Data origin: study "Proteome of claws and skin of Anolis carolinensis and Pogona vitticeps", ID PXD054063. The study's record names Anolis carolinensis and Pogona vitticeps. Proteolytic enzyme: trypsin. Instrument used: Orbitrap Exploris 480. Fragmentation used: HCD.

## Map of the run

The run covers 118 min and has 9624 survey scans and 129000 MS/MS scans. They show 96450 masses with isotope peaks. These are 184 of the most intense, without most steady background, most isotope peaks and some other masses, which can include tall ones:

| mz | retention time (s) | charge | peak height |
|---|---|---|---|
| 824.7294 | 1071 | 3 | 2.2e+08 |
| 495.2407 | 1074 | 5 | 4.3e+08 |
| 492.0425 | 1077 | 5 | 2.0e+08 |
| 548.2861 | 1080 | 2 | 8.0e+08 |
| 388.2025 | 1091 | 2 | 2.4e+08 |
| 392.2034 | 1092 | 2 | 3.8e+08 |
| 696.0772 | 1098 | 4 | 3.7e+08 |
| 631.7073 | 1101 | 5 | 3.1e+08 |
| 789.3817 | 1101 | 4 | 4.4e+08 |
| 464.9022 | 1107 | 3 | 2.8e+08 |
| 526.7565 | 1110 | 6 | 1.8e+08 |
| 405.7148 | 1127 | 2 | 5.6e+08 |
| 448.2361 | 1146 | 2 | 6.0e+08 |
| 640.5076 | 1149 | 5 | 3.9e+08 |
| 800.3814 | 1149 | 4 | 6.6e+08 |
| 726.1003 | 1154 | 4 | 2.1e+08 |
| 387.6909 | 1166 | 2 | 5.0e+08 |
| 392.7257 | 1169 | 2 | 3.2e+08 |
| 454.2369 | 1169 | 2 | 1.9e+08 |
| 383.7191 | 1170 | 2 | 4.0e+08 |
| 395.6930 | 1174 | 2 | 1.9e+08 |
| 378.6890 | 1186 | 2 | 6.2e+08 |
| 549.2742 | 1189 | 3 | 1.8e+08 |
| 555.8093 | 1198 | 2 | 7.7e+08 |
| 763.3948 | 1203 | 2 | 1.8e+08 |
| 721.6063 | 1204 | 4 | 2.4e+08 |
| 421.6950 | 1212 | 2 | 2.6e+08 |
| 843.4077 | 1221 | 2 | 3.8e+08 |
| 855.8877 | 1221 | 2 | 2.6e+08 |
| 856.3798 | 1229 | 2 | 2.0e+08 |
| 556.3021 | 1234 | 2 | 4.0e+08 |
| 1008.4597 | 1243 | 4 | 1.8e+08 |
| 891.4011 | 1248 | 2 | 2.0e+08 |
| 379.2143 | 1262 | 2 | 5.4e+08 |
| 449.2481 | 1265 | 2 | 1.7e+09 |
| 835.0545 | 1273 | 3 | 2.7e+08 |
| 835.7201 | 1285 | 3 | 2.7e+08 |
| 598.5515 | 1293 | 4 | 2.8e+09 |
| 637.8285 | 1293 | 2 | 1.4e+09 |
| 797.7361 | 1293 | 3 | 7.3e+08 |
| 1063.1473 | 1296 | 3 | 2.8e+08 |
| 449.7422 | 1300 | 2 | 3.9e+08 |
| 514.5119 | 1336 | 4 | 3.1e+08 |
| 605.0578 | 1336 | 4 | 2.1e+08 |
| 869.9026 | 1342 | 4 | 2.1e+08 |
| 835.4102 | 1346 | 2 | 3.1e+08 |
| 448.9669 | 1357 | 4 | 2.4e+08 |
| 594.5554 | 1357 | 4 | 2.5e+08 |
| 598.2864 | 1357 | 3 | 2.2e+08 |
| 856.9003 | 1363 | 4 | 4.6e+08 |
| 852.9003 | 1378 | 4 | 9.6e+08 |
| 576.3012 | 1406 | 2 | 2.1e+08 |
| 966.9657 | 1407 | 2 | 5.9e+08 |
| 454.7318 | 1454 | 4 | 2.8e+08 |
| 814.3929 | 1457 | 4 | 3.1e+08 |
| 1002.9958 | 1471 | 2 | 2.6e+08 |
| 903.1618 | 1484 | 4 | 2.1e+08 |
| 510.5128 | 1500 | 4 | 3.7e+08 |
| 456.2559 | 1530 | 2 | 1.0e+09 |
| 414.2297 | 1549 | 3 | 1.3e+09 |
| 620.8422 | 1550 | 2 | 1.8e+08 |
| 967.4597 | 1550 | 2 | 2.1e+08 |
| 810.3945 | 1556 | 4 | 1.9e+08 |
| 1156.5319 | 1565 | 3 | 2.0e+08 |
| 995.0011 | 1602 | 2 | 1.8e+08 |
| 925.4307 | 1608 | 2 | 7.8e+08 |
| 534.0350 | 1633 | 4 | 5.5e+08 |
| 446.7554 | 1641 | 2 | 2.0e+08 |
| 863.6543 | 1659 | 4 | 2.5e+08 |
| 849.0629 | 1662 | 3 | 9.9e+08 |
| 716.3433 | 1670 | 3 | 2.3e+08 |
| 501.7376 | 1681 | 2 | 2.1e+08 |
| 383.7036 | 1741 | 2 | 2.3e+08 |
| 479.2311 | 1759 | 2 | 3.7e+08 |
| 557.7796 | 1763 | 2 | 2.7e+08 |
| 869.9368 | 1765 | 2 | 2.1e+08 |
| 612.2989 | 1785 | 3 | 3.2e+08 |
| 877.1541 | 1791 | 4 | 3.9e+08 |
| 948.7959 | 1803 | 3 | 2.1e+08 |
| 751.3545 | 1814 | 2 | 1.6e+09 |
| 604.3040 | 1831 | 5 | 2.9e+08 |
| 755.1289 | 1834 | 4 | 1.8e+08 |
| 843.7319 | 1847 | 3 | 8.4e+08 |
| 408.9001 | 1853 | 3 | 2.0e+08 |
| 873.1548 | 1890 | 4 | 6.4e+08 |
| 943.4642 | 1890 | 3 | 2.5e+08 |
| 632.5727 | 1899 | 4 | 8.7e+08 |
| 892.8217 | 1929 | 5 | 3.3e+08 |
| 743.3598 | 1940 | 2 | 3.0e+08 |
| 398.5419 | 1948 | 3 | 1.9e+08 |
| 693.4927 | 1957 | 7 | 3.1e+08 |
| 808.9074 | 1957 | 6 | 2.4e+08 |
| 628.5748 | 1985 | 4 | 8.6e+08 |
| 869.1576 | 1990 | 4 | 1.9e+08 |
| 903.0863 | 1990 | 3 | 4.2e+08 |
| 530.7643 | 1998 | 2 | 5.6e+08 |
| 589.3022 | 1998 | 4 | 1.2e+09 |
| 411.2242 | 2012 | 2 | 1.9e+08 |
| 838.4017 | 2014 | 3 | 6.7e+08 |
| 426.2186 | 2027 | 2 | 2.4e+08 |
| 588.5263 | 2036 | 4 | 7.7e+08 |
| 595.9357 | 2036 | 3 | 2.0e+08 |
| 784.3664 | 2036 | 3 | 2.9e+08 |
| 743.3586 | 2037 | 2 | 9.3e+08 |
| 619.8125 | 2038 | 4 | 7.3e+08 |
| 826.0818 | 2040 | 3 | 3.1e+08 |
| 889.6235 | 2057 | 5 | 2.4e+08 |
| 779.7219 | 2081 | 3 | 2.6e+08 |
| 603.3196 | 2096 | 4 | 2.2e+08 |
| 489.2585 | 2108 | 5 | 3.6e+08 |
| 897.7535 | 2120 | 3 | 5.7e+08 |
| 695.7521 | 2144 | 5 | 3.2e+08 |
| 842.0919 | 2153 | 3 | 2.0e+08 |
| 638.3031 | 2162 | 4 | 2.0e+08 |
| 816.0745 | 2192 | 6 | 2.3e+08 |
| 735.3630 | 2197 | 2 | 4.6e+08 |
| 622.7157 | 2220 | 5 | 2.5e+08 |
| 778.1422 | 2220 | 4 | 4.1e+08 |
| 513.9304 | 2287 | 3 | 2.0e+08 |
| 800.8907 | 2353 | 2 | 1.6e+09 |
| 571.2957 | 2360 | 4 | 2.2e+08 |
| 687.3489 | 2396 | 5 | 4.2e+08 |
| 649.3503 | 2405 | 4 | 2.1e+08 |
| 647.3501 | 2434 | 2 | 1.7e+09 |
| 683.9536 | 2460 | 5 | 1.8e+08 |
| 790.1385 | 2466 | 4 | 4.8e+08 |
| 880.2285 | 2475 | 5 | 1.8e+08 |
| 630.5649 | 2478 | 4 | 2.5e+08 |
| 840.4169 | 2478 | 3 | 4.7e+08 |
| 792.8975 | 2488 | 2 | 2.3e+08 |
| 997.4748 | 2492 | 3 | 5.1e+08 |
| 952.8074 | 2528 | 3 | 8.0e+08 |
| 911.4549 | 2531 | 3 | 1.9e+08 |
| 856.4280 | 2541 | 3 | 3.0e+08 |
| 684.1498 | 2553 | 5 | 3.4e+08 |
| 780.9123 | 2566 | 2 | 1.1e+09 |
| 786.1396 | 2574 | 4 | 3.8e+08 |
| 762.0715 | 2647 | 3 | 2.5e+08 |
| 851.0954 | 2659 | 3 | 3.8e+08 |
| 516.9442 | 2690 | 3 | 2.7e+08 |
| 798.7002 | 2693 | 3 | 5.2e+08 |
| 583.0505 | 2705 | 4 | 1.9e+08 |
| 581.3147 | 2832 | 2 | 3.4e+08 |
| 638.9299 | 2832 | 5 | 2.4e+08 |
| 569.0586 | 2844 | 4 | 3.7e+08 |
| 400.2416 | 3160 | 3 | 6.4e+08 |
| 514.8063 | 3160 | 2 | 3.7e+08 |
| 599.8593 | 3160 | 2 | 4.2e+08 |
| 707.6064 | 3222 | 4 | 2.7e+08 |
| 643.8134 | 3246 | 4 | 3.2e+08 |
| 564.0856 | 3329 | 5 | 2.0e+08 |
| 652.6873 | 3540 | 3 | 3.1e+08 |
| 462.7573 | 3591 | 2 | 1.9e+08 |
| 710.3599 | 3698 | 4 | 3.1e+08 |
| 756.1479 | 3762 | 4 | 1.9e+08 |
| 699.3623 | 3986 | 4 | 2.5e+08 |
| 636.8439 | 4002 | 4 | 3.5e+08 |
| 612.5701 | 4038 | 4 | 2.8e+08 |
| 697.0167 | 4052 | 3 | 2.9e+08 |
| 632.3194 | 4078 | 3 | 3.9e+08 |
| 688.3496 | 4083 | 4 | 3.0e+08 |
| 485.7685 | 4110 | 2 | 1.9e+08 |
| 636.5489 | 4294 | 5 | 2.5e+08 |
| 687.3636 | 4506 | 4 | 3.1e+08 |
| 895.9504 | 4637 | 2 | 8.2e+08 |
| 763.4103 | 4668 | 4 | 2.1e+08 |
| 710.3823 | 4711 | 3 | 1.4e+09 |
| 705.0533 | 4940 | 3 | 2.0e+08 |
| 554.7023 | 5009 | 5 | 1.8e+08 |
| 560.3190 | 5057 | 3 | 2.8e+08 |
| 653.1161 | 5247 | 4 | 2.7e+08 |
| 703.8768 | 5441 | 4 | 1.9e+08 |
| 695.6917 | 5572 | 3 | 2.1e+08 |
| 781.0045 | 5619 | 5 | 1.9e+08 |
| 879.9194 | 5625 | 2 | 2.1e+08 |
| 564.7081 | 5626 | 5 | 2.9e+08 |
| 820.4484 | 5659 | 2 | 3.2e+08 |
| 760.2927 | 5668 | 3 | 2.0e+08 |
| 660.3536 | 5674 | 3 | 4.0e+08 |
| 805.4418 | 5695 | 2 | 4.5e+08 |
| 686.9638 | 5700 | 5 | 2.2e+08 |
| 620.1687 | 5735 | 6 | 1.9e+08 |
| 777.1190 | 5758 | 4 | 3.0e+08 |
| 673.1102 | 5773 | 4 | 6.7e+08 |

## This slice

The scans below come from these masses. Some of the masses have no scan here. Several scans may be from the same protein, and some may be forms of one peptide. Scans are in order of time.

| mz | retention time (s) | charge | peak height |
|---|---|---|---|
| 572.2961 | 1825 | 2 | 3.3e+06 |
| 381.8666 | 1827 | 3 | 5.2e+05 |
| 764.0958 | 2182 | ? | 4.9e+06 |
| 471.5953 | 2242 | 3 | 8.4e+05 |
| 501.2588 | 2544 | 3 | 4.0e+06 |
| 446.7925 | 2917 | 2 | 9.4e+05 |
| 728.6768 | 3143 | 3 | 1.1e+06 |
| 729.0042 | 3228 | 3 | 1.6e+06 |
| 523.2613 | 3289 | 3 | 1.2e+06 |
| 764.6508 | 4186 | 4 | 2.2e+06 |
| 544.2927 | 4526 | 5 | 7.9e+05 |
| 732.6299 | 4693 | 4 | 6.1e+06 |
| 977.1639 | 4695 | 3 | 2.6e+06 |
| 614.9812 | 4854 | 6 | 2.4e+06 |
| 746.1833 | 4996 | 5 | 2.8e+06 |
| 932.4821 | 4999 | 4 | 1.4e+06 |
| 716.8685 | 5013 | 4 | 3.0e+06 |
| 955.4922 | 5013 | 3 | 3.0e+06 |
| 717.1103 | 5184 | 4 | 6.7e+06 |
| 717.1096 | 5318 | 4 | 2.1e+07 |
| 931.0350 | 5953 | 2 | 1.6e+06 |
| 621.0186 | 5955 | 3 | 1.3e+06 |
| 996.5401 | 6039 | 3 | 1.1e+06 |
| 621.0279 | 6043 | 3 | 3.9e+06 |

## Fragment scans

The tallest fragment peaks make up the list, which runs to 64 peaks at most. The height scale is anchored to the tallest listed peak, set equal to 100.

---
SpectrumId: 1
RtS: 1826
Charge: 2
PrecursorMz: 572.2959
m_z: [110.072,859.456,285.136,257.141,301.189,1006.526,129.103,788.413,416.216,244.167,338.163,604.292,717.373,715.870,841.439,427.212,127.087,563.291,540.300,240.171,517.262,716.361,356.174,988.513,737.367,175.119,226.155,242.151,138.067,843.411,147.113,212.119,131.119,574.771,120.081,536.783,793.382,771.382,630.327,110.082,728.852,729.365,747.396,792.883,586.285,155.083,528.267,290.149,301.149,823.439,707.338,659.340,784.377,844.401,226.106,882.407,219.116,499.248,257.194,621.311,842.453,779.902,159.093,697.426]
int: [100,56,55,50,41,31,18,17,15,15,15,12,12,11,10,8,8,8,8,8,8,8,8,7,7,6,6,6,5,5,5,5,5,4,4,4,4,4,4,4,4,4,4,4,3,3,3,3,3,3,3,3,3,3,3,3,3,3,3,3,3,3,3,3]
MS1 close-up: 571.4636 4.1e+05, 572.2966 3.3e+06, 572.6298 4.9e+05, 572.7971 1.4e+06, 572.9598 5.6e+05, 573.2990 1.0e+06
Putative IDs:
1. HFAALSTN(+0.98)GPK: 0.99
Protein: Glucose-6-phosphate isomerase (GPI, A0ABM5EUY0)
What each peak is:
ion	m/z
immonium H	110.072
immonium F	120.081
internal GP-CO	127.087
y1-H2O	129.103
y1	147.113
internal GP	155.083
internal FA	219.116
y2-H2O	226.155
y2	244.167
a2	257.141
b2	285.136
internal FAA	290.149
y3	301.189
b3-H2O	338.163
b3	356.174
y4	416.216
b4	427.212
b10^2	499.248
y5	517.262
b5	540.300
prec-H2O^2	563.291
y6-H2O	586.285
y6	604.292
y7	717.373
y8-NH3	771.382
y8	788.413
y9-H2O	841.439
b8	843.411
y9	859.456
b9-H2O	882.407
y10-H2O	988.513
y10	1006.526

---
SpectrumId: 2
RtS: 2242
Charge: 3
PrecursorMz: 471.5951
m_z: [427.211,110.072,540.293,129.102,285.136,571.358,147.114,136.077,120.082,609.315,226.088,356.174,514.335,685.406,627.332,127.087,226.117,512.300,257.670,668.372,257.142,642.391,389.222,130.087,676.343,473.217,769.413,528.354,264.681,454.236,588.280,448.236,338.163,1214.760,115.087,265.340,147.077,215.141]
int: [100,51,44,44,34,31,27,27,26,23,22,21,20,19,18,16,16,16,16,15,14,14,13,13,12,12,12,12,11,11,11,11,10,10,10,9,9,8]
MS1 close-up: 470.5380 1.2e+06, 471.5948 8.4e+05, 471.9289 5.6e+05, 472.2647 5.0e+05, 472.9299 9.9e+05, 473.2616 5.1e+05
Relative to scan 1, the neutral mass is about 269.19 Da heavier. Recurring here: that scan's b2, b3, b4, b5 and y1. Shifted by that mass: that scan's y4 to 685.406 (y6 here).
Putative IDs:
1. HFAALSTNGPK(+43.01)VK: 0.90
Protein: Glucose-6-phosphate isomerase (GPI, A0ABM5EUY0)
What each peak is:
ion	m/z
immonium H	110.072
immonium F	120.082
y1-H2O	129.102
y1-NH3	130.087
y1	147.114
a2	257.142
y4^2	257.670
b2	285.136
b3-H2O	338.163
b3	356.174
b4	427.211
a5	512.300
y4	514.335
b5	540.293
y5	571.358
b6-H2O	609.315
b6	627.332
y6-NH3	668.372
y6	685.406
y7-NH3	769.413

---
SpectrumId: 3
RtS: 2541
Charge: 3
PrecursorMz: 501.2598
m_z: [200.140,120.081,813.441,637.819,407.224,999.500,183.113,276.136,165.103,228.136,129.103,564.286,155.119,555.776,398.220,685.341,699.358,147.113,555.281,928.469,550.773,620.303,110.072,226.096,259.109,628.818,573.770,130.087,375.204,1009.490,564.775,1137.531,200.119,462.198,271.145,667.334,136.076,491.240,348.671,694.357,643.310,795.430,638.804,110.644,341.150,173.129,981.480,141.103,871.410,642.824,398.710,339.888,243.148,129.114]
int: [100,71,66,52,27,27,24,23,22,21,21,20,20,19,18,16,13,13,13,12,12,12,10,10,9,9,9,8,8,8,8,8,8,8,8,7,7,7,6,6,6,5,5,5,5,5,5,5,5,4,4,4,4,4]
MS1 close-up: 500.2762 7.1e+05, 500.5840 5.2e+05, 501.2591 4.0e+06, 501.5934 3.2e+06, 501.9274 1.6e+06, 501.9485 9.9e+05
Putative IDs:
1. NLFQADPERFHK: 0.99
Protein: Glucose-6-phosphate isomerase (GPI, A0ABM5EUY0)
What each peak is:
ion	m/z
immonium H	110.072
immonium F	120.081
y1-H2O	129.103
immonium R	129.114
y1-NH3	130.087
y1	147.113
a2	200.140
b2	228.136
internal FQ	276.136
b3	375.204
y6-H2O^2	398.220
y6-NH3^2	398.710
y6^2	407.224
internal FQAD	462.198
y9-H2O^2	555.281
y9-NH3^2	555.776
y9^2	564.286
y10-H2O^2	628.818
y10^2	637.819
internal PERFH	667.334
y11^2	694.357
y5-NH3	699.358
y6-H2O	795.430
y6	813.441
y7	928.469
y8	999.500

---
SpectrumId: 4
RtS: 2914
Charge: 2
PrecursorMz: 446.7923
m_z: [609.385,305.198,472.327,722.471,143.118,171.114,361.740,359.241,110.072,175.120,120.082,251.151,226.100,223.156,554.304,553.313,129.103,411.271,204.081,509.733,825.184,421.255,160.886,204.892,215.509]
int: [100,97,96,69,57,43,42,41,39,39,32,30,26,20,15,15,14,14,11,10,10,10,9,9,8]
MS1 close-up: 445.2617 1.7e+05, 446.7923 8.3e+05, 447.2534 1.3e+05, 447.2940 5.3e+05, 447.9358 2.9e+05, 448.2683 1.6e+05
Putative IDs:
1. AVLHIALR: 0.99
Protein: Glucose-6-phosphate isomerase (GPI, A0ABM5EUY0)
What each peak is:
ion	m/z
immonium H	110.072
a2	143.118
b2	171.114
y1	175.120
internal LH-CO	223.156
internal LH	251.151
y5^2	305.198
y3	359.241
y6^2	361.740
y7^2	411.271
b4	421.255
y4	472.327
y5	609.385
y6	722.471

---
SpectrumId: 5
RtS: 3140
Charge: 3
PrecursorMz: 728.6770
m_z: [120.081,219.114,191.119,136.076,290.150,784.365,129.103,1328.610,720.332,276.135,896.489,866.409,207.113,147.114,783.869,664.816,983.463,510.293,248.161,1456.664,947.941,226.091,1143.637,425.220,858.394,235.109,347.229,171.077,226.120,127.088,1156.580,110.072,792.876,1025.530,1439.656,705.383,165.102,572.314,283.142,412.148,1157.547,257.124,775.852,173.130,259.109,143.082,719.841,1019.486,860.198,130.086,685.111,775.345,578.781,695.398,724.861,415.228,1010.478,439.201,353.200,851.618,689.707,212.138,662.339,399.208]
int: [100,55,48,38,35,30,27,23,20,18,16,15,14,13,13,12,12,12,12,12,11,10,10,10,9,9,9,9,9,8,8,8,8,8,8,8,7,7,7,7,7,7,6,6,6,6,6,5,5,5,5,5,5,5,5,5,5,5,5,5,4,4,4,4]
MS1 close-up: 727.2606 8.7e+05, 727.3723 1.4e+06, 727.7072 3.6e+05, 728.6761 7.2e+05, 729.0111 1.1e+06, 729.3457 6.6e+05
Putative IDs:
1. FAAYFQQGDMESNGKYVTK: 0.99
Protein: Glucose-6-phosphate isomerase (GPI, A0ABM5EUY0)
What each peak is:
ion	m/z
immonium F	120.081
y1-H2O	129.103
y1-NH3	130.086
immonium Y	136.076
internal AA	143.082
y1	147.114
a2	191.119
internal AY-CO	207.113
b2	219.114
internal AY	235.109
y2	248.161
internal QQ	257.124
internal FQ	276.135
b3	290.150
y3	347.229
internal YFQ	439.201
y4	510.293
y10^2	578.781
y12^2	664.816
y6	695.398
y13-H2O^2	719.841
y13-NH3^2	720.332
y14-H2O^2	783.869
y14-NH3^2	784.365
y14^2	792.876
y15^2	866.409
y8	896.489
y16^2	947.941
y17^2	983.463
y18-NH3^2	1010.478
y9	1025.530
y10	1156.580
y12	1328.610
y13-NH3	1439.656
y13	1456.664

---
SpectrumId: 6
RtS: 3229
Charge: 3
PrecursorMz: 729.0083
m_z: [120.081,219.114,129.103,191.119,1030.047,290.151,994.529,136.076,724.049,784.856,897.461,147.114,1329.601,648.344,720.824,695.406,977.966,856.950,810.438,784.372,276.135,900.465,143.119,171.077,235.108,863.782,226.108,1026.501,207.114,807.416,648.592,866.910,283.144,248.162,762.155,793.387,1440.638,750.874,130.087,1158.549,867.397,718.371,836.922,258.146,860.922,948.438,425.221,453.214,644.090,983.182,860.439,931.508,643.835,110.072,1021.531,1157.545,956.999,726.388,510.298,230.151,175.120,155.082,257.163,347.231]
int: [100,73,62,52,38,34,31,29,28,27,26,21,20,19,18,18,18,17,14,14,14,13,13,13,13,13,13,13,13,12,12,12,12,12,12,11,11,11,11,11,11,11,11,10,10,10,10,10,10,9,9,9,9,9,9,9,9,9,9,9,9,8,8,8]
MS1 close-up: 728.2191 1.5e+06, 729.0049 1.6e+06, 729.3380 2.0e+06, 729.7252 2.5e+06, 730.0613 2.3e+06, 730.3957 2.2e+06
Relative to scan 5, this peptide measures about 0.99 Da heavier. The peaks in common include scan 5's b2, b3, y1, y2, y3, y4 and y6. Moved by the same mass, divided by the ion's charge: scan 5's y9 to 1026.501, y12 to 1329.601, y15^2 to 866.910, y16^2 to 948.438.
Putative IDs:
1. FAAYFQQGDMESN(+0.98)GKYVTK: 0.99
Protein: Glucose-6-phosphate isomerase (GPI, A0ABM5EUY0)
What each peak is:
ion	m/z
immonium F	120.081
y1-H2O	129.103
y1-NH3	130.087
immonium Y	136.076
y1	147.114
a2	191.119
internal AY-CO	207.114
b2	219.114
y2-H2O	230.151
internal AY	235.108
y2	248.162
internal FQ	276.135
b3	290.151
y3	347.231
a4	425.221
b4	453.214
y4	510.298
y6	695.406
y13-NH3^2	720.824
y14-H2O^2	784.372
y14-NH3^2	784.856
y7	810.438
y15^2	866.910
y8	897.461
y16^2	948.438
y9	1026.501
y10	1157.545
y10 iso1	1158.549
y12	1329.601
y13-NH3	1440.638

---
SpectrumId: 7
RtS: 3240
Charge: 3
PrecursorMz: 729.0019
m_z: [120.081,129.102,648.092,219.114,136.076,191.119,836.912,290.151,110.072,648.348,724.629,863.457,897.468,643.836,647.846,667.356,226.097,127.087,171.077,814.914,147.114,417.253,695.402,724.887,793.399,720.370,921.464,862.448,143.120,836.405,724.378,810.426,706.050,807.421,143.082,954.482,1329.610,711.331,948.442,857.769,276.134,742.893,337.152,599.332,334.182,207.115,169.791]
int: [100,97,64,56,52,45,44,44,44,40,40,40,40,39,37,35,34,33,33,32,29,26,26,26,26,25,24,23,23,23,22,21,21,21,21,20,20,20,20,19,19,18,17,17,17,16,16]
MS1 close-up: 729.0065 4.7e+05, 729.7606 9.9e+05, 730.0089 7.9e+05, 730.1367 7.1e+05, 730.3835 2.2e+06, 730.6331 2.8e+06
Same precursor as scan 6 and at about the same time. The peaks in common include that scan's b2, b3, y1, y6, y7, y8, y12 and y16^2.
Putative IDs:
1. FAAYFQQGDMESN(+0.98)GKYVTK: 0.85
Protein: Glucose-6-phosphate isomerase (GPI, A0ABM5EUY0)
What each peak is:
ion	m/z
immonium F	120.081
y1-H2O	129.102
immonium Y	136.076
y1	147.114
a2	191.119
b2	219.114
b3	290.151
y6	695.402
y7-NH3	793.399
y7	810.426
y8	897.468
y16^2	948.442
y12	1329.610

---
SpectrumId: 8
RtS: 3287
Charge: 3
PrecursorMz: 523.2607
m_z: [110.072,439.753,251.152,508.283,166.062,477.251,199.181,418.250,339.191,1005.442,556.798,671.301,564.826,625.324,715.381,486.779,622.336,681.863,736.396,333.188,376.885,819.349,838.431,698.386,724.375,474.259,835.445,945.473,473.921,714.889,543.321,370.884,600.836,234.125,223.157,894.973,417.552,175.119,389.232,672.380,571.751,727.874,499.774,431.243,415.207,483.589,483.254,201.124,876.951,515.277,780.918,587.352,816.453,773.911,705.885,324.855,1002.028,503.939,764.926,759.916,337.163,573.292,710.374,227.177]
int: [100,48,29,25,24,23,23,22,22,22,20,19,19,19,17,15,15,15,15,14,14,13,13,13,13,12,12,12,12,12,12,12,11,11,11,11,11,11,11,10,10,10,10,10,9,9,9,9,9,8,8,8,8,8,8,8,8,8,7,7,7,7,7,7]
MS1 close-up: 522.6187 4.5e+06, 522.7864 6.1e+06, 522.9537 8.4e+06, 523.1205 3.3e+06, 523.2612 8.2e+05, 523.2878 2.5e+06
Putative IDs:
1. LLAGAHWMDNHFR: 0.99
Protein: Glucose-6-phosphate isomerase (GPI, A0ABM5EUY0)
What each peak is:
ion	m/z
immonium H	110.072
y1	175.119
a2	199.181
b2	227.177
internal AGAH	337.163
y8^2	571.751
y4	573.292
y11^2	671.301
y6	819.349
y7	1005.442

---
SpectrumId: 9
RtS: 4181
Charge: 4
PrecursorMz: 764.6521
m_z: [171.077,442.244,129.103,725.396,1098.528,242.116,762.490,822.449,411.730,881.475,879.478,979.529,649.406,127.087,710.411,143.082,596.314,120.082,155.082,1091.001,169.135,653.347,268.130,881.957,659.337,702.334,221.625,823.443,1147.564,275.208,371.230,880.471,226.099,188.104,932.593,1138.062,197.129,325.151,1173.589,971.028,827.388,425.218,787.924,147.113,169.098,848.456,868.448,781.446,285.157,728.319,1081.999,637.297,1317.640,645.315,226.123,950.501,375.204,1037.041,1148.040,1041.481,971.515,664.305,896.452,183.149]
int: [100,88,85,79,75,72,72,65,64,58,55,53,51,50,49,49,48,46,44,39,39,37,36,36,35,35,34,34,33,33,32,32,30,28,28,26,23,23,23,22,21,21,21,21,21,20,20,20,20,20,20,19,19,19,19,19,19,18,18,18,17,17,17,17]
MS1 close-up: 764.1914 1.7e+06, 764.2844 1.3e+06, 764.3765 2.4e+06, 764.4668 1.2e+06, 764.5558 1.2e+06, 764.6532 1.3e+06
Putative IDs:
1. KIEPELASDDPVTSHDSSTNGLINFIKK: 0.90
Protein: Glucose-6-phosphate isomerase (GPI, A0ABM5EUY0)
What each peak is:
ion	m/z
immonium F	120.082
y1-H2O	129.103
y1	147.113
y2	275.208
internal NGL	285.157
b3	371.230
internal INF	375.204
internal VTSH	425.218
internal PVTSHD	637.297
y5	649.406
y18^3	653.347
b6	710.411
y6	762.490
b7	781.446
y16^2	881.475
y8	932.593
y18^2	979.529
y19^2	1037.041
b21-H2O^2	1081.999
b21^2	1091.001
b10	1098.528
y21^2	1138.062
b22^2	1147.564
y22^2	1173.589

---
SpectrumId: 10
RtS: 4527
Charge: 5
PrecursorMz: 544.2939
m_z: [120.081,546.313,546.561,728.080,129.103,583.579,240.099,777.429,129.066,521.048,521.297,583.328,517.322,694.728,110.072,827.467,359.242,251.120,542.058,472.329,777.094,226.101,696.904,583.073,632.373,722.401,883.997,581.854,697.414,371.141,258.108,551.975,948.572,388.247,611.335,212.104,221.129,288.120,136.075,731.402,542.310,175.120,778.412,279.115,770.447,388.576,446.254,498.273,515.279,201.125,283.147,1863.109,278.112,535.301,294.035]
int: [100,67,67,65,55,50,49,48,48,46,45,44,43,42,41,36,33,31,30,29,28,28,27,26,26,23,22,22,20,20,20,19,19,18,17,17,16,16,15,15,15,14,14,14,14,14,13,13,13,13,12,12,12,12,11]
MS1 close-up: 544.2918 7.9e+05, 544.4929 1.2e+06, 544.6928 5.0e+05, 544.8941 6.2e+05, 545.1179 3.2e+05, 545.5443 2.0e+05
Relative to scan 4, the neutral mass is about 1824.86 Da heavier. Shared peaks include scan 4's y1, y3 and y4.
Putative IDs:
1. EQMFTGEKINFTENRAVLHIALR: 0.99
Protein: Glucose-6-phosphate isomerase (GPI, A0ABM5EUY0)
What each peak is:
ion	m/z
immonium H	110.072
immonium F	120.081
y1	175.120
b2-H2O	240.099
b2	258.108
internal TGE	288.120
y3	359.242
b3-H2O	371.141
y10^3	388.247
y4	472.329
y14^3	551.975
y10^2	581.854
y16^3	632.373
y12^2	696.904
y19^3	728.080
y13^2	770.447
y20^3	777.094
y20^3 iso1	777.429
y14^2	827.467
y15^2	883.997

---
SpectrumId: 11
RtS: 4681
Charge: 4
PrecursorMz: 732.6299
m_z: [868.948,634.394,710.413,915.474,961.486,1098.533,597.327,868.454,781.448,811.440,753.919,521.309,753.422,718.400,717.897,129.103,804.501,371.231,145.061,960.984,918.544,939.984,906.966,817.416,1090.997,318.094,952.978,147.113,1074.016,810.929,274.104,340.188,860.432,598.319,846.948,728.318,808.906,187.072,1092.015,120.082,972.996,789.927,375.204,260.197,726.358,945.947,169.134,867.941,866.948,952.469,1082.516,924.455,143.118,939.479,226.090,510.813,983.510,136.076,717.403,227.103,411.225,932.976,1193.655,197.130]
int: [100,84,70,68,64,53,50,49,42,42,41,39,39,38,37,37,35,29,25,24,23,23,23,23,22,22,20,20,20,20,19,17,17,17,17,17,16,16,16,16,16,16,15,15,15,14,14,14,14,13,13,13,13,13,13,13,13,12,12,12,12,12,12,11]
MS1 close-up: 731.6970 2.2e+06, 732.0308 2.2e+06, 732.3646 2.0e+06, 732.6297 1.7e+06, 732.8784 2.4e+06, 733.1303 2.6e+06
Relative to scan 9, this peptide measures about 128.09 Da lighter. Shared peaks include that scan's b3, b6, b7, b10, b21^2 and y1. Moved by the same mass, divided by the ion's charge: scan 9's y5 to 521.309 (y4 here), y6 to 634.394 (y5 here), y8 to 804.501 (y7 here), y16^2 to 817.416 (y15^2 here), y18^2 to 915.474 (y17^2 here).
Putative IDs:
1. KIEPELASDDPVTSHDSSTNGLINFIK: 0.90
Protein: Glucose-6-phosphate isomerase (GPI, A0ABM5EUY0)
What each peak is:
ion	m/z
immonium F	120.082
y1-H2O	129.103
y1	147.113
internal PV-CO	169.134
internal PV	197.130
internal EP	227.103
y2	260.197
internal ASD	274.104
internal SDD	318.094
internal IEP	340.188
b3	371.231
internal INF	375.204
internal PELA	411.225
y4	521.309
b5	597.327
y5	634.394
b6	710.413
b7	781.448
y7	804.501
y15-NH3^2	808.906
y15^2	817.416
y16^2	866.948
y17-NH3^2	906.966
y17^2	915.474
y8	918.544
b18-H2O^2	945.947
y18^2	972.996
b9	983.510
y20^2	1074.016
b21^2	1090.997
b10	1098.533
y11	1193.655

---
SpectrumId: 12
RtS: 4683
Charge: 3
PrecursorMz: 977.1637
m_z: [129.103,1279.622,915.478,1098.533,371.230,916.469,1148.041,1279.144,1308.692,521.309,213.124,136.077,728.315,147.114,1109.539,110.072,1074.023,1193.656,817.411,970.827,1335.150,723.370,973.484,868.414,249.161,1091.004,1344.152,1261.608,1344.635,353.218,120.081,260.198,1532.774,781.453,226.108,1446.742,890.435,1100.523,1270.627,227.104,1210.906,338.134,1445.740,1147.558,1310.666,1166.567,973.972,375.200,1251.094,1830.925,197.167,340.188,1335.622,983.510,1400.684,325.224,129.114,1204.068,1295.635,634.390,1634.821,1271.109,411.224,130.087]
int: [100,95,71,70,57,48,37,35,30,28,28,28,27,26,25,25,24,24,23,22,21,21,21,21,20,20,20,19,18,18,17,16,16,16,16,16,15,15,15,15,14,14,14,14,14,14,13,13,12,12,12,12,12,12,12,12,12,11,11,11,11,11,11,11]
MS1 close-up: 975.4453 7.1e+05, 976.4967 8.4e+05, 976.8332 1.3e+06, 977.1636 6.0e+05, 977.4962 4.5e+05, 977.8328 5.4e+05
Putative IDs:
1. KIEPELASDDPVTSHDSSTNGLINFIK selected as M+2: 0.99
Protein: Glucose-6-phosphate isomerase (GPI, A0ABM5EUY0)
What each peak is:
ion	m/z
immonium H	110.072
immonium F	120.081
y1-H2O	129.103
y1-NH3	130.087
y1	147.114
internal EP	227.104
y2	260.198
internal IEP	340.188
b3-H2O	353.218
b3	371.230
internal PELA	411.224
y4	521.309
y5	634.390
y13^2	723.370
b7	781.453
y15^2	817.411
y17^2	915.478
prec-NH3^3	970.827
b9	983.510
y20^2	1074.023
b21^2	1091.004
b10	1098.533
y21-H2O^2	1100.523
y21^2	1109.539
b22^2	1147.558
y11	1193.656
y24-NH3^2	1270.627
y24^2	1279.144
y12	1308.692
y25-NH3^2	1335.150
y13	1445.740
y13 iso1	1446.742
y14	1532.774

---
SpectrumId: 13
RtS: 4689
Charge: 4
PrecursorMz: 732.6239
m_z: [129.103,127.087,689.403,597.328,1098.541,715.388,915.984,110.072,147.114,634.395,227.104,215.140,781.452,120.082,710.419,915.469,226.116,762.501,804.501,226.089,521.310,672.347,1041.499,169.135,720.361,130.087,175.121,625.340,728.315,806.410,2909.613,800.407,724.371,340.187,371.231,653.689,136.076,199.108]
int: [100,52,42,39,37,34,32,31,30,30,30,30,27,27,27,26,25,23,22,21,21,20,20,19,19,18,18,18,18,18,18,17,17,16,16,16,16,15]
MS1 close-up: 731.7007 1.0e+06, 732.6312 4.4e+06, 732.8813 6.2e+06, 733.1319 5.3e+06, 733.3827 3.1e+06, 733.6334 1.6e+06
Same precursor as scan 11 and at about the same time. The peaks in common include scan 11's b6, b7, b10, y1, y4, y5, y7 and y17^2.
Putative IDs:
1. KIEPELASDDPVTSHDSSTNGLINFIK: 0.90
Protein: Glucose-6-phosphate isomerase (GPI, A0ABM5EUY0)
What each peak is:
ion	m/z
immonium H	110.072
immonium F	120.082
y1-H2O	129.103
y1-NH3	130.087
y1	147.114
internal IEP	340.187
b3	371.231
y4	521.310
b5	597.328
y5	634.395
b6	710.419
b7	781.452
y7	804.501
y17^2	915.469
b10	1098.541

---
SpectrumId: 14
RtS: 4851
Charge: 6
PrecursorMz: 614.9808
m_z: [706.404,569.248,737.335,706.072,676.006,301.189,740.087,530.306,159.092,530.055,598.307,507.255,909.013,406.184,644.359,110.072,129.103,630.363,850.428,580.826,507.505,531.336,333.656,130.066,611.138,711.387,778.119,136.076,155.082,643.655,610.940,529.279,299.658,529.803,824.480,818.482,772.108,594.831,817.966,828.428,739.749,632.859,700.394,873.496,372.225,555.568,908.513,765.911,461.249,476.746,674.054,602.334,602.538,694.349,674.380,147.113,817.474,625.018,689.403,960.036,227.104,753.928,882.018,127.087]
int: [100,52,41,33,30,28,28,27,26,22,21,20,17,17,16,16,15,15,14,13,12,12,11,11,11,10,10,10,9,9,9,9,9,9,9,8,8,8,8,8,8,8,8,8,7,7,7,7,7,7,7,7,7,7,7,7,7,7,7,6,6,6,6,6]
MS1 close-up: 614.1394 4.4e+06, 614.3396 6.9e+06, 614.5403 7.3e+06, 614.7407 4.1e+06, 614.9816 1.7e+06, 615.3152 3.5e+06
Putative IDs:
1. GTRVDYKTGPIVWGEPGTN(+0.98)GQHAFYQLIHQGTR: 0.75
Protein: Glucose-6-phosphate isomerase (GPI, A0ABM5EUY0), if the peptide is right
What each peak is:
ion	m/z
immonium H	110.072
immonium Y	136.076
immonium W	159.092
y5^2	299.658
y4	461.249
b5	529.279
b11^2	594.831
y5	598.307
y17^3	643.655
b12^2	644.359
y18^3	676.006
y6	711.387
b14^2	765.911
y7	824.480
y14^2	828.428

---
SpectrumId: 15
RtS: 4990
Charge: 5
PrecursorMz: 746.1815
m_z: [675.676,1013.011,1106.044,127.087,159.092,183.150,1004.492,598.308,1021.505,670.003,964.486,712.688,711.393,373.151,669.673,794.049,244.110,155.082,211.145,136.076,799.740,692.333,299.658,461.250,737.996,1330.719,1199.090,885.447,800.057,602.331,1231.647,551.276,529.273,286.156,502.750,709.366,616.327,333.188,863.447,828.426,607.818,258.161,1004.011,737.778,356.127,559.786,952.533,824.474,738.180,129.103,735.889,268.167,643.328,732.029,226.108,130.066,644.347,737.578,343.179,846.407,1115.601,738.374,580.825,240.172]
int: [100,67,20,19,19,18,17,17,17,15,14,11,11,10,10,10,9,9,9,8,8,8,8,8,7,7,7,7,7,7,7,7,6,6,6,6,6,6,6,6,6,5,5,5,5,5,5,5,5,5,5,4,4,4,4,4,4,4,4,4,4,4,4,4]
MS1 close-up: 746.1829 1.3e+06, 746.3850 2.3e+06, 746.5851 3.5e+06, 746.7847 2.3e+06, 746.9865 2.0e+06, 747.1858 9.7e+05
Putative IDs:
1. GTRVDYK(+43.01)TGPIVWGEPGTNGQHAFYQLIHQGTR: 0.90
Protein: Glucose-6-phosphate isomerase (GPI, A0ABM5EUY0)
What each peak is:
ion	m/z
internal GP-CO	127.087
immonium Y	136.076
internal GP	155.082
immonium W	159.092
internal PI-CO	183.150
internal PI	211.145
internal WG	244.110
internal VW-CO	258.161
internal GPI	268.167
internal VW	286.156
y5^2	299.658
y3	333.188
internal VWG	343.179
internal WGE	373.151
y4	461.250
b9-NH3^2	502.750
b5	529.273
b10-NH3^2	551.276
b10^2	559.786
y5	598.308
b11-NH3^2	607.818
b11^2	616.327
y17^3	643.328
y18^3	675.676
b6	692.333
y6	711.393
y12^2	735.889
y7	824.474
y14^2	828.426
b7-NH3	846.407
b7	863.447
y15^2	885.447
y8	952.533
b8	964.486
y18-H2O^2	1004.011
b9-NH3	1004.492
y18^2	1013.011
b9	1021.505
y20^2	1106.044
y9	1115.601
y21^2	1199.090
b11	1231.647
b12	1330.719

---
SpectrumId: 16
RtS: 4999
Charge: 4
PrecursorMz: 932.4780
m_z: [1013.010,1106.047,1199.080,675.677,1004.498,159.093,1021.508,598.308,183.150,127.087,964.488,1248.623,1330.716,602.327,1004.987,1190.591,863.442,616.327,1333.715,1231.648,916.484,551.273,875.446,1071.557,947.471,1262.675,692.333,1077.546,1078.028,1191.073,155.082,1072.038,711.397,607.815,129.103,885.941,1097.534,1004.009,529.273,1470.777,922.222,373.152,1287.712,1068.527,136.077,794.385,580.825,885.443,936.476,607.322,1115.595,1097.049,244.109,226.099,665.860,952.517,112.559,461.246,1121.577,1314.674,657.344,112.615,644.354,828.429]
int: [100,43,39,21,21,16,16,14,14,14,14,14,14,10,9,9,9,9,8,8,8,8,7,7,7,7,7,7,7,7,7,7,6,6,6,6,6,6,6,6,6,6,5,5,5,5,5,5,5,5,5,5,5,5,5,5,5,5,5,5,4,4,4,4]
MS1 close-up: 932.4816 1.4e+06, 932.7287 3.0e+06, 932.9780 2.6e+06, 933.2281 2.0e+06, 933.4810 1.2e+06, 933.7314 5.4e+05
Same neutral mass as scan 15, in a different charge state and at about the same time. The peaks in common include scan 15's y8, y9, y14^2, y15^2, y18^2, y18^3, y20^2 and y21^2.
Putative IDs:
1. GTRVDYK(+43.01)TGPIVWGEPGTNGQHAFYQLIHQGTR: 0.90
Protein: Glucose-6-phosphate isomerase (GPI, A0ABM5EUY0)
What each peak is:
ion	m/z
internal GP-CO	127.087
immonium Y	136.077
internal GP	155.082
immonium W	159.093
internal WG	244.109
internal WGE	373.152
y4	461.246
b5	529.273
b10-NH3^2	551.273
y5	598.308
b11-H2O^2	607.322
b11-NH3^2	607.815
b11^2	616.327
b12-NH3^2	657.344
b12^2	665.860
y18^3	675.677
b6	692.333
y6	711.397
y14^2	828.429
b7	863.442
y15^2	885.443
y15^2 iso1	885.941
b8-NH3	947.471
y8	952.517
b8	964.488
y18-H2O^2	1004.009
b9-NH3	1004.498
y18^2	1013.010
b9	1021.508
y19-H2O^2	1068.527
y19^2	1077.546
y20-H2O^2	1097.049
y20-NH3^2	1097.534
y20^2	1106.047
y9	1115.595
y21^2	1199.080
b11	1231.648
y22^2	1248.623
y10	1262.675
b12	1330.716
y11	1333.715
y12	1470.777

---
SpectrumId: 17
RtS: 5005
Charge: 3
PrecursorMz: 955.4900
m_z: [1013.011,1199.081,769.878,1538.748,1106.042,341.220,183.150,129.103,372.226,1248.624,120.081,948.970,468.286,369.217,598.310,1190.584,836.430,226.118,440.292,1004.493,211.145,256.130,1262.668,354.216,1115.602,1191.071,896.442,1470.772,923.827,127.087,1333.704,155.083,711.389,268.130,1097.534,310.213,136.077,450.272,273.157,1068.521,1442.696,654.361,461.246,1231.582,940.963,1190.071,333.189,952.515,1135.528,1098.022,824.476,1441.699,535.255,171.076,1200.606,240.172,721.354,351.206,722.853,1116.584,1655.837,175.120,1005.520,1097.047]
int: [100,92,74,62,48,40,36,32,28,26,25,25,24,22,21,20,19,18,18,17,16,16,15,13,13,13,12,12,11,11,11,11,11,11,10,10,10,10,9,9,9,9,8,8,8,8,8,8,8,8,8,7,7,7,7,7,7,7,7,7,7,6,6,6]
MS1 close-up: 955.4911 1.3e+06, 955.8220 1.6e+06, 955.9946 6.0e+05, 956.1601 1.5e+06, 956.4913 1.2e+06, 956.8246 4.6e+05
Against scan 15, the neutral mass is about 862.42 Da lighter. The peaks in common include that scan's y3, y4, y5, y7, y9, y18^2, y20^2 and y21^2. Shifted by that mass: that scan's b11 to 369.217 (b4 here), b12 to 468.286 (b5 here).
Putative IDs:
1. TGPIVWGEPGTNGQHAFYQLIHQGTR: 0.90
Protein: Glucose-6-phosphate isomerase (GPI, A0ABM5EUY0)
What each peak is:
ion	m/z
immonium F	120.081
internal GP-CO	127.087
immonium Y	136.077
internal GP	155.083
y1	175.120
internal PI-CO	183.150
internal PI	211.145
b3	256.130
internal PIV	310.213
y3	333.189
a4	341.220
b4-H2O	351.206
b4	369.217
a5	440.292
b5-H2O	450.272
y4	461.246
b5	468.286
y5	598.310
b6	654.361
b7	711.389
y7	824.476
y18-NH3^2	1004.493
y18^2	1013.011
b20-H2O^2	1068.521
y20-H2O^2	1097.047
y20-NH3^2	1097.534
y20^2	1106.042
y9	1115.602
y21-H2O^2	1190.071
y21-NH3^2	1190.584
y21^2	1199.081
y22^2	1248.624
y10	1262.668
y11	1333.704
y12	1470.772
y14	1655.837

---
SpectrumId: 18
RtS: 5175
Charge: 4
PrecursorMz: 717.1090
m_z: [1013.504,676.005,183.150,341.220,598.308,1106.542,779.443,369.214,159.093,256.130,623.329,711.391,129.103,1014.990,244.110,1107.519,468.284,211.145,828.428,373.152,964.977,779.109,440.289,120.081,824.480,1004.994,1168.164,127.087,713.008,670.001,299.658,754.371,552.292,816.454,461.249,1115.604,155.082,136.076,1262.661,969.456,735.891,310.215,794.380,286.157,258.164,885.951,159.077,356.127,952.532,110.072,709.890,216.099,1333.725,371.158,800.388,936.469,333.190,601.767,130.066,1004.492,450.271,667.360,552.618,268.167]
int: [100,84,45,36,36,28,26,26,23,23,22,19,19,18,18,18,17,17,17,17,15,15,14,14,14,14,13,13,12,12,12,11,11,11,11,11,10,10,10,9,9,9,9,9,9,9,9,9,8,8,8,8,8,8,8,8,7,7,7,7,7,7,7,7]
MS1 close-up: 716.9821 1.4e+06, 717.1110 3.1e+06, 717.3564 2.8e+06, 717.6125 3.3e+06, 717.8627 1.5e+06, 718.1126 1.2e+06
Relative to scan 17, this peptide measures about 0.96 Da heavier. Shared peaks include scan 17's b7, y3, y4, y5, y7, y9, y10 and y11. Moved by the same mass, divided by the ion's charge: that scan's y18^2 to 1013.504, y20^2 to 1106.542.
Putative IDs:
1. TGPIVWGEPGTN(+0.98)GQHAFYQLIHQGTR: 0.98
Protein: Glucose-6-phosphate isomerase (GPI, A0ABM5EUY0)
What each peak is:
ion	m/z
immonium H	110.072
immonium F	120.081
internal GP-CO	127.087
immonium Y	136.076
internal GP	155.082
b2	159.077
immonium W	159.093
internal PI-CO	183.150
internal PI	211.145
internal WG	244.110
b3	256.130
internal VW-CO	258.164
internal GPI	268.167
internal VW	286.157
y5^2	299.658
internal PIV	310.215
y3	333.190
a4	341.220
b4	369.214
internal PGTN(+0.98)	371.158
internal WGE	373.152
a5	440.289
b5-H2O	450.271
y4	461.249
b5	468.284
y14^3	552.618
y5	598.308
y10-NH3^2	623.329
y11^2	667.360
y18^3	676.005
b7	711.391
y12^2	735.891
y7	824.480
y14^2	828.428
y15^2	885.951
y16^2	936.469
y8	952.532
y17^2	964.977
y18-H2O^2	1004.492
y18-NH3^2	1004.994
y18^2	1013.504
y20^2	1106.542
y9	1115.604
y10	1262.661
y11	1333.725

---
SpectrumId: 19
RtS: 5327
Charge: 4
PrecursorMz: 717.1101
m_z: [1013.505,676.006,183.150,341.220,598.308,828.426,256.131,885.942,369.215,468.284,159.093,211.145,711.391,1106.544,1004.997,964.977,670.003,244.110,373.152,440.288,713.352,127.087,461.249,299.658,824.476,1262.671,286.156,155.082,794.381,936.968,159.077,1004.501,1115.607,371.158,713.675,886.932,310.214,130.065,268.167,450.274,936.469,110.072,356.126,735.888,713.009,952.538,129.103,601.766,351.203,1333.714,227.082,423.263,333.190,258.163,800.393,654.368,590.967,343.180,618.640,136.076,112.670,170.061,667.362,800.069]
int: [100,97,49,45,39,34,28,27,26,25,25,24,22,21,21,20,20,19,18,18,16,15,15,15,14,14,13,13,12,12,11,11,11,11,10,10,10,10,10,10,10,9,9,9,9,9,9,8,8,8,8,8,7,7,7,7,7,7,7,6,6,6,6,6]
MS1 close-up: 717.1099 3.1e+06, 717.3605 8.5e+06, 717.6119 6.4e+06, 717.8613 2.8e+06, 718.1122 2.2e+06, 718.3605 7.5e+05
The same precursor as scan 18, but 3 min later. The peaks in common include scan 18's y12^2, y14^2, y15^2, y16^2, y17^2, y18^2, y18^3 and y20^2.
Putative IDs:
1. TGPIVWGEPGTN(+0.98)GQHAFYQLIHQGTR: 0.99
Protein: Glucose-6-phosphate isomerase (GPI, A0ABM5EUY0)
What each peak is:
ion	m/z
immonium H	110.072
internal GP-CO	127.087
immonium Y	136.076
internal GP	155.082
b2	159.077
immonium W	159.093
internal PI-CO	183.150
internal PI	211.145
internal WG	244.110
b3	256.131
internal VW-CO	258.163
internal GPI	268.167
internal VW	286.156
y5^2	299.658
internal PIV	310.214
y3	333.190
a4	341.220
internal VWG	343.180
b4-H2O	351.203
b4	369.215
internal PGTN(+0.98)	371.158
internal WGE	373.152
a5	440.288
b5-H2O	450.274
y4	461.249
b5	468.284
y15^3	590.967
y5	598.308
b6	654.368
y11^2	667.362
y18^3	676.006
b7	711.391
y12^2	735.888
y7	824.476
y14^2	828.426
y15^2	885.942
y16^2	936.469
y16^2 iso1	936.968
y8	952.538
y17^2	964.977
y18-H2O^2	1004.501
y18-NH3^2	1004.997
y18^2	1013.505
y20^2	1106.544
y9	1115.607
y10	1262.671
y11	1333.714

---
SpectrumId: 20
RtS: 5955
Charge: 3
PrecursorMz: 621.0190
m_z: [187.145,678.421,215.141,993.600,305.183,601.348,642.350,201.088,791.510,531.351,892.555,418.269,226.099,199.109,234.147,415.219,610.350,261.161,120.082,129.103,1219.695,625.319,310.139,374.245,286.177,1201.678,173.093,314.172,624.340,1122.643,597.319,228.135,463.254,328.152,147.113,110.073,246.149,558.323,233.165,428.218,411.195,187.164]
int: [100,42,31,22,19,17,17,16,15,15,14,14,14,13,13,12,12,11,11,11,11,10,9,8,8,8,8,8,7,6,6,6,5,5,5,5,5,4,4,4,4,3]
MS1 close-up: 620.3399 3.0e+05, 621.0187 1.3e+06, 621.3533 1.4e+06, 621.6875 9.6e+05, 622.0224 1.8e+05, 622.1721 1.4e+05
Putative IDs:
1. TLAELNPETTLFIIASK: 0.99
Protein: Glucose-6-phosphate isomerase (GPI, A0ABM5EUY0)
What each peak is:
ion	m/z
immonium F	120.082
y1-H2O	129.103
y1	147.113
internal AE-CO	173.093
a2	187.145
internal AE	201.088
b2	215.141
internal LN	228.135
internal LF-CO	233.165
y2	234.147
internal LF	261.161
b3	286.177
y3	305.183
internal PET-H2O	310.139
internal LAE	314.172
internal PET	328.152
internal LFI	374.245
b4	415.219
y4	418.269
internal AELN	428.218
internal TTLF	463.254
y5	531.351
y11-H2O^2	601.348
y11^2	610.350
b6-H2O	624.340
b6-NH3	625.319
b6	642.350
y6	678.421
y7	791.510
y8	892.555
y9	993.600
y10	1122.643
y11-H2O	1201.678
y11	1219.695

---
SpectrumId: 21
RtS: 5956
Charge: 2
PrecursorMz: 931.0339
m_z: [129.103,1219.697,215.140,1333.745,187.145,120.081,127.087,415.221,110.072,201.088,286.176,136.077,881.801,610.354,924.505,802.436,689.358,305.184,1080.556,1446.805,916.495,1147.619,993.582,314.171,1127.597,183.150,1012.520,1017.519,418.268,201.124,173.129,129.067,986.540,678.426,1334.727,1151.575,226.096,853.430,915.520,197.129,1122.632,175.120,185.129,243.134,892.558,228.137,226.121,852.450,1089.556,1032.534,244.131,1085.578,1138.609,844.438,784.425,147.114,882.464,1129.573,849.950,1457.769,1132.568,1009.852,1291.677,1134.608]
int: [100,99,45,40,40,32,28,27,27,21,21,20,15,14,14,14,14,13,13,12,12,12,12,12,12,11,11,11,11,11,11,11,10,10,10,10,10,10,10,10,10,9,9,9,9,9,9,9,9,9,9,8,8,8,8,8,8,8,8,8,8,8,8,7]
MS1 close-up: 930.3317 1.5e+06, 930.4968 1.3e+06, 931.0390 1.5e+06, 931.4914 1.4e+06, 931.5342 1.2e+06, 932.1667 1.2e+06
The same neutral mass as scan 20, in a different charge state and at about the same time. Shared peaks include scan 20's y1, y3, y4, y6, y8, y10, y11 and y11^2.
Putative IDs:
1. TLAELNPETTLFIIASK: 0.90
Protein: Glucose-6-phosphate isomerase (GPI, A0ABM5EUY0)
What each peak is:
ion	m/z
immonium F	120.081
y1-H2O	129.103
y1	147.114
internal LA	185.129
a2	187.145
b2-H2O	197.129
internal AE	201.088
b2	215.140
internal LN	228.137
internal EL	243.134
b3	286.176
y3	305.184
internal LAE	314.171
b4	415.221
y4	418.268
y11^2	610.354
y6	678.426
internal PETTLF	689.358
y8	892.558
y10	1122.632
y11	1219.697
y12	1333.745
y13	1446.805

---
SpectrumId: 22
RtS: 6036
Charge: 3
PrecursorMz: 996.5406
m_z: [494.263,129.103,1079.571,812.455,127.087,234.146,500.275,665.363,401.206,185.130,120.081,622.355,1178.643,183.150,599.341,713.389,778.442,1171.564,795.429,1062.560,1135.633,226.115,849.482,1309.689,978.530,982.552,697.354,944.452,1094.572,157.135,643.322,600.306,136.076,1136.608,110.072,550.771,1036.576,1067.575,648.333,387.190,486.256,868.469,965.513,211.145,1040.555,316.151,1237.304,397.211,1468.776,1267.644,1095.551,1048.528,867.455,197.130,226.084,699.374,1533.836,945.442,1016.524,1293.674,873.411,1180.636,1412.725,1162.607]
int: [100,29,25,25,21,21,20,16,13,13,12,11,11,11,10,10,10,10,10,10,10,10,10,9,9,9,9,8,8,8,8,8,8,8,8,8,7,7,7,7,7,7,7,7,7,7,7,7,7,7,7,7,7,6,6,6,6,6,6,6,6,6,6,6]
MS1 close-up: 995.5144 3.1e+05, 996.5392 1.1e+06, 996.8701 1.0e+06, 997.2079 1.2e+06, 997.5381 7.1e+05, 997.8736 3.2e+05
Putative IDs:
1. AITDVVNVGIGGSDLGPLMVTEALK(+43.01)PYSK: 0.90
Protein: Glucose-6-phosphate isomerase (GPI, A0ABM5EUY0)
What each peak is:
ion	m/z
y1-H2O	129.103
immonium Y	136.076
a2	157.135
internal PL-CO	183.150
b2	185.130
internal PL	211.145
y2	234.146
internal TDV	316.151
y3	397.211
b4	401.206
y4	494.263
b5	500.275
b6	599.341
y5-NH3	648.333
y5	665.363
b7	713.389
y6	778.442
b8-NH3	795.429
b8	812.455
y7	849.482
y8	978.530
b10	982.552
y9-NH3	1062.560
y9	1079.571
y10	1178.643
y11	1309.689
b28-NH3^2	1412.725
b16	1468.776

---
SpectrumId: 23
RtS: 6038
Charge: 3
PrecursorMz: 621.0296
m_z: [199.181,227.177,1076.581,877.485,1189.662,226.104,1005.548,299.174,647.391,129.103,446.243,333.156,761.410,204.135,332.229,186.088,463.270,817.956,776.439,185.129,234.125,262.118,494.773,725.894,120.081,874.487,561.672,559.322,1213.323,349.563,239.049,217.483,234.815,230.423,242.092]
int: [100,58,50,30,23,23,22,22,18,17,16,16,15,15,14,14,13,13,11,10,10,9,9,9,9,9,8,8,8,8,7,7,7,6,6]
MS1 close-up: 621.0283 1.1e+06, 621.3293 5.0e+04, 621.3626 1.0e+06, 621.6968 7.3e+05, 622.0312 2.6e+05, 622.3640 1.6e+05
Putative IDs:
1. ILLANFLAQTEALMKGK: 0.99
Protein: Glucose-6-phosphate isomerase (GPI, A0ABM5EUY0)
What each peak is:
ion	m/z
immonium F	120.081
y1-H2O	129.103
internal LA	185.129
internal AN	186.088
a2	199.181
y2	204.135
b2	227.177
internal NF-CO	234.125
internal NF	262.118
internal LAN	299.174
y3	332.229
internal ANF	333.156
y4-NH3	446.243
y4	463.270
y5-NH3	559.322
y6	647.391
y13^2	725.894
y14^2	761.410
y7	776.439
y15^2	817.956
y16^2	874.487
y8	877.485
y9	1005.548
y10	1076.581
y11	1189.662

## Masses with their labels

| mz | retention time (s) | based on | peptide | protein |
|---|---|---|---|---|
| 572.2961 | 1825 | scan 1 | HFAALSTN(+0.98)GPK | GPI |
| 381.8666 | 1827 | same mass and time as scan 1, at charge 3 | HFAALSTN(+0.98)GPK | GPI |
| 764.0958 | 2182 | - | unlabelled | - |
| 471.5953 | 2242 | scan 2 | HFAALSTNGPK(+43.01)VK | GPI |
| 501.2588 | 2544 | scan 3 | NLFQADPERFHK | GPI |
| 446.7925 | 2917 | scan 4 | AVLHIALR | GPI |
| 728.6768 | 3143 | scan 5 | FAAYFQQGDMESNGKYVTK | GPI |
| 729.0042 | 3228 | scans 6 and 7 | FAAYFQQGDMESN(+0.98)GKYVTK | GPI |
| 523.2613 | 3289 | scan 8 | LLAGAHWMDNHFR | GPI |
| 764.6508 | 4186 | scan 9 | KIEPELASDDPVTSHDSSTNGLINFIKK | GPI |
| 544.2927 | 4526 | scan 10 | EQMFTGEKINFTENRAVLHIALR | GPI |
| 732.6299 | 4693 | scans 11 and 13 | KIEPELASDDPVTSHDSSTNGLINFIK | GPI |
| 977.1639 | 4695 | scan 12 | KIEPELASDDPVTSHDSSTNGLINFIK selected as M+2 | GPI |
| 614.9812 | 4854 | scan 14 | GTRVDYKTGPIVWGEPGTN(+0.98)GQHAFYQLIHQGTR (uncertain) | GPI, if the peptide is right |
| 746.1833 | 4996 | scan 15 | GTRVDYK(+43.01)TGPIVWGEPGTNGQHAFYQLIHQGTR | GPI |
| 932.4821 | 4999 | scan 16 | GTRVDYK(+43.01)TGPIVWGEPGTNGQHAFYQLIHQGTR | GPI |
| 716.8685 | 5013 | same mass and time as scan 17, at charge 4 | TGPIVWGEPGTNGQHAFYQLIHQGTR | GPI |
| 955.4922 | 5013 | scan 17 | TGPIVWGEPGTNGQHAFYQLIHQGTR | GPI |
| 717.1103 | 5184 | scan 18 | TGPIVWGEPGTN(+0.98)GQHAFYQLIHQGTR | GPI |
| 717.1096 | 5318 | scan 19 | TGPIVWGEPGTN(+0.98)GQHAFYQLIHQGTR | GPI |
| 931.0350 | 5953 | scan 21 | TLAELNPETTLFIIASK | GPI |
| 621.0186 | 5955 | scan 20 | TLAELNPETTLFIIASK | GPI |
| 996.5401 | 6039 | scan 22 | AITDVVNVGIGGSDLGPLMVTEALK(+43.01)PYSK | GPI |
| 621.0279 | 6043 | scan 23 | ILLANFLAQTEALMKGK | GPI |

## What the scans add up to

- Scans 1, 2, 3, 4, 5, 6, 7, 8, 9, 10, 11, 12, 13, 15, 16, 17, 18, 19, 20, 21, 22 and 23: 14 peptides of Glucose-6-phosphate isomerase (GPI, A0ABM5EUY0). These scans cover residues 27-38, 81-103, 147-175, 194-210, 241-253, 295-307, 347-365, 367-399, 423-439 and 523-550 of its 553 residues. Scan 14 may belong here too.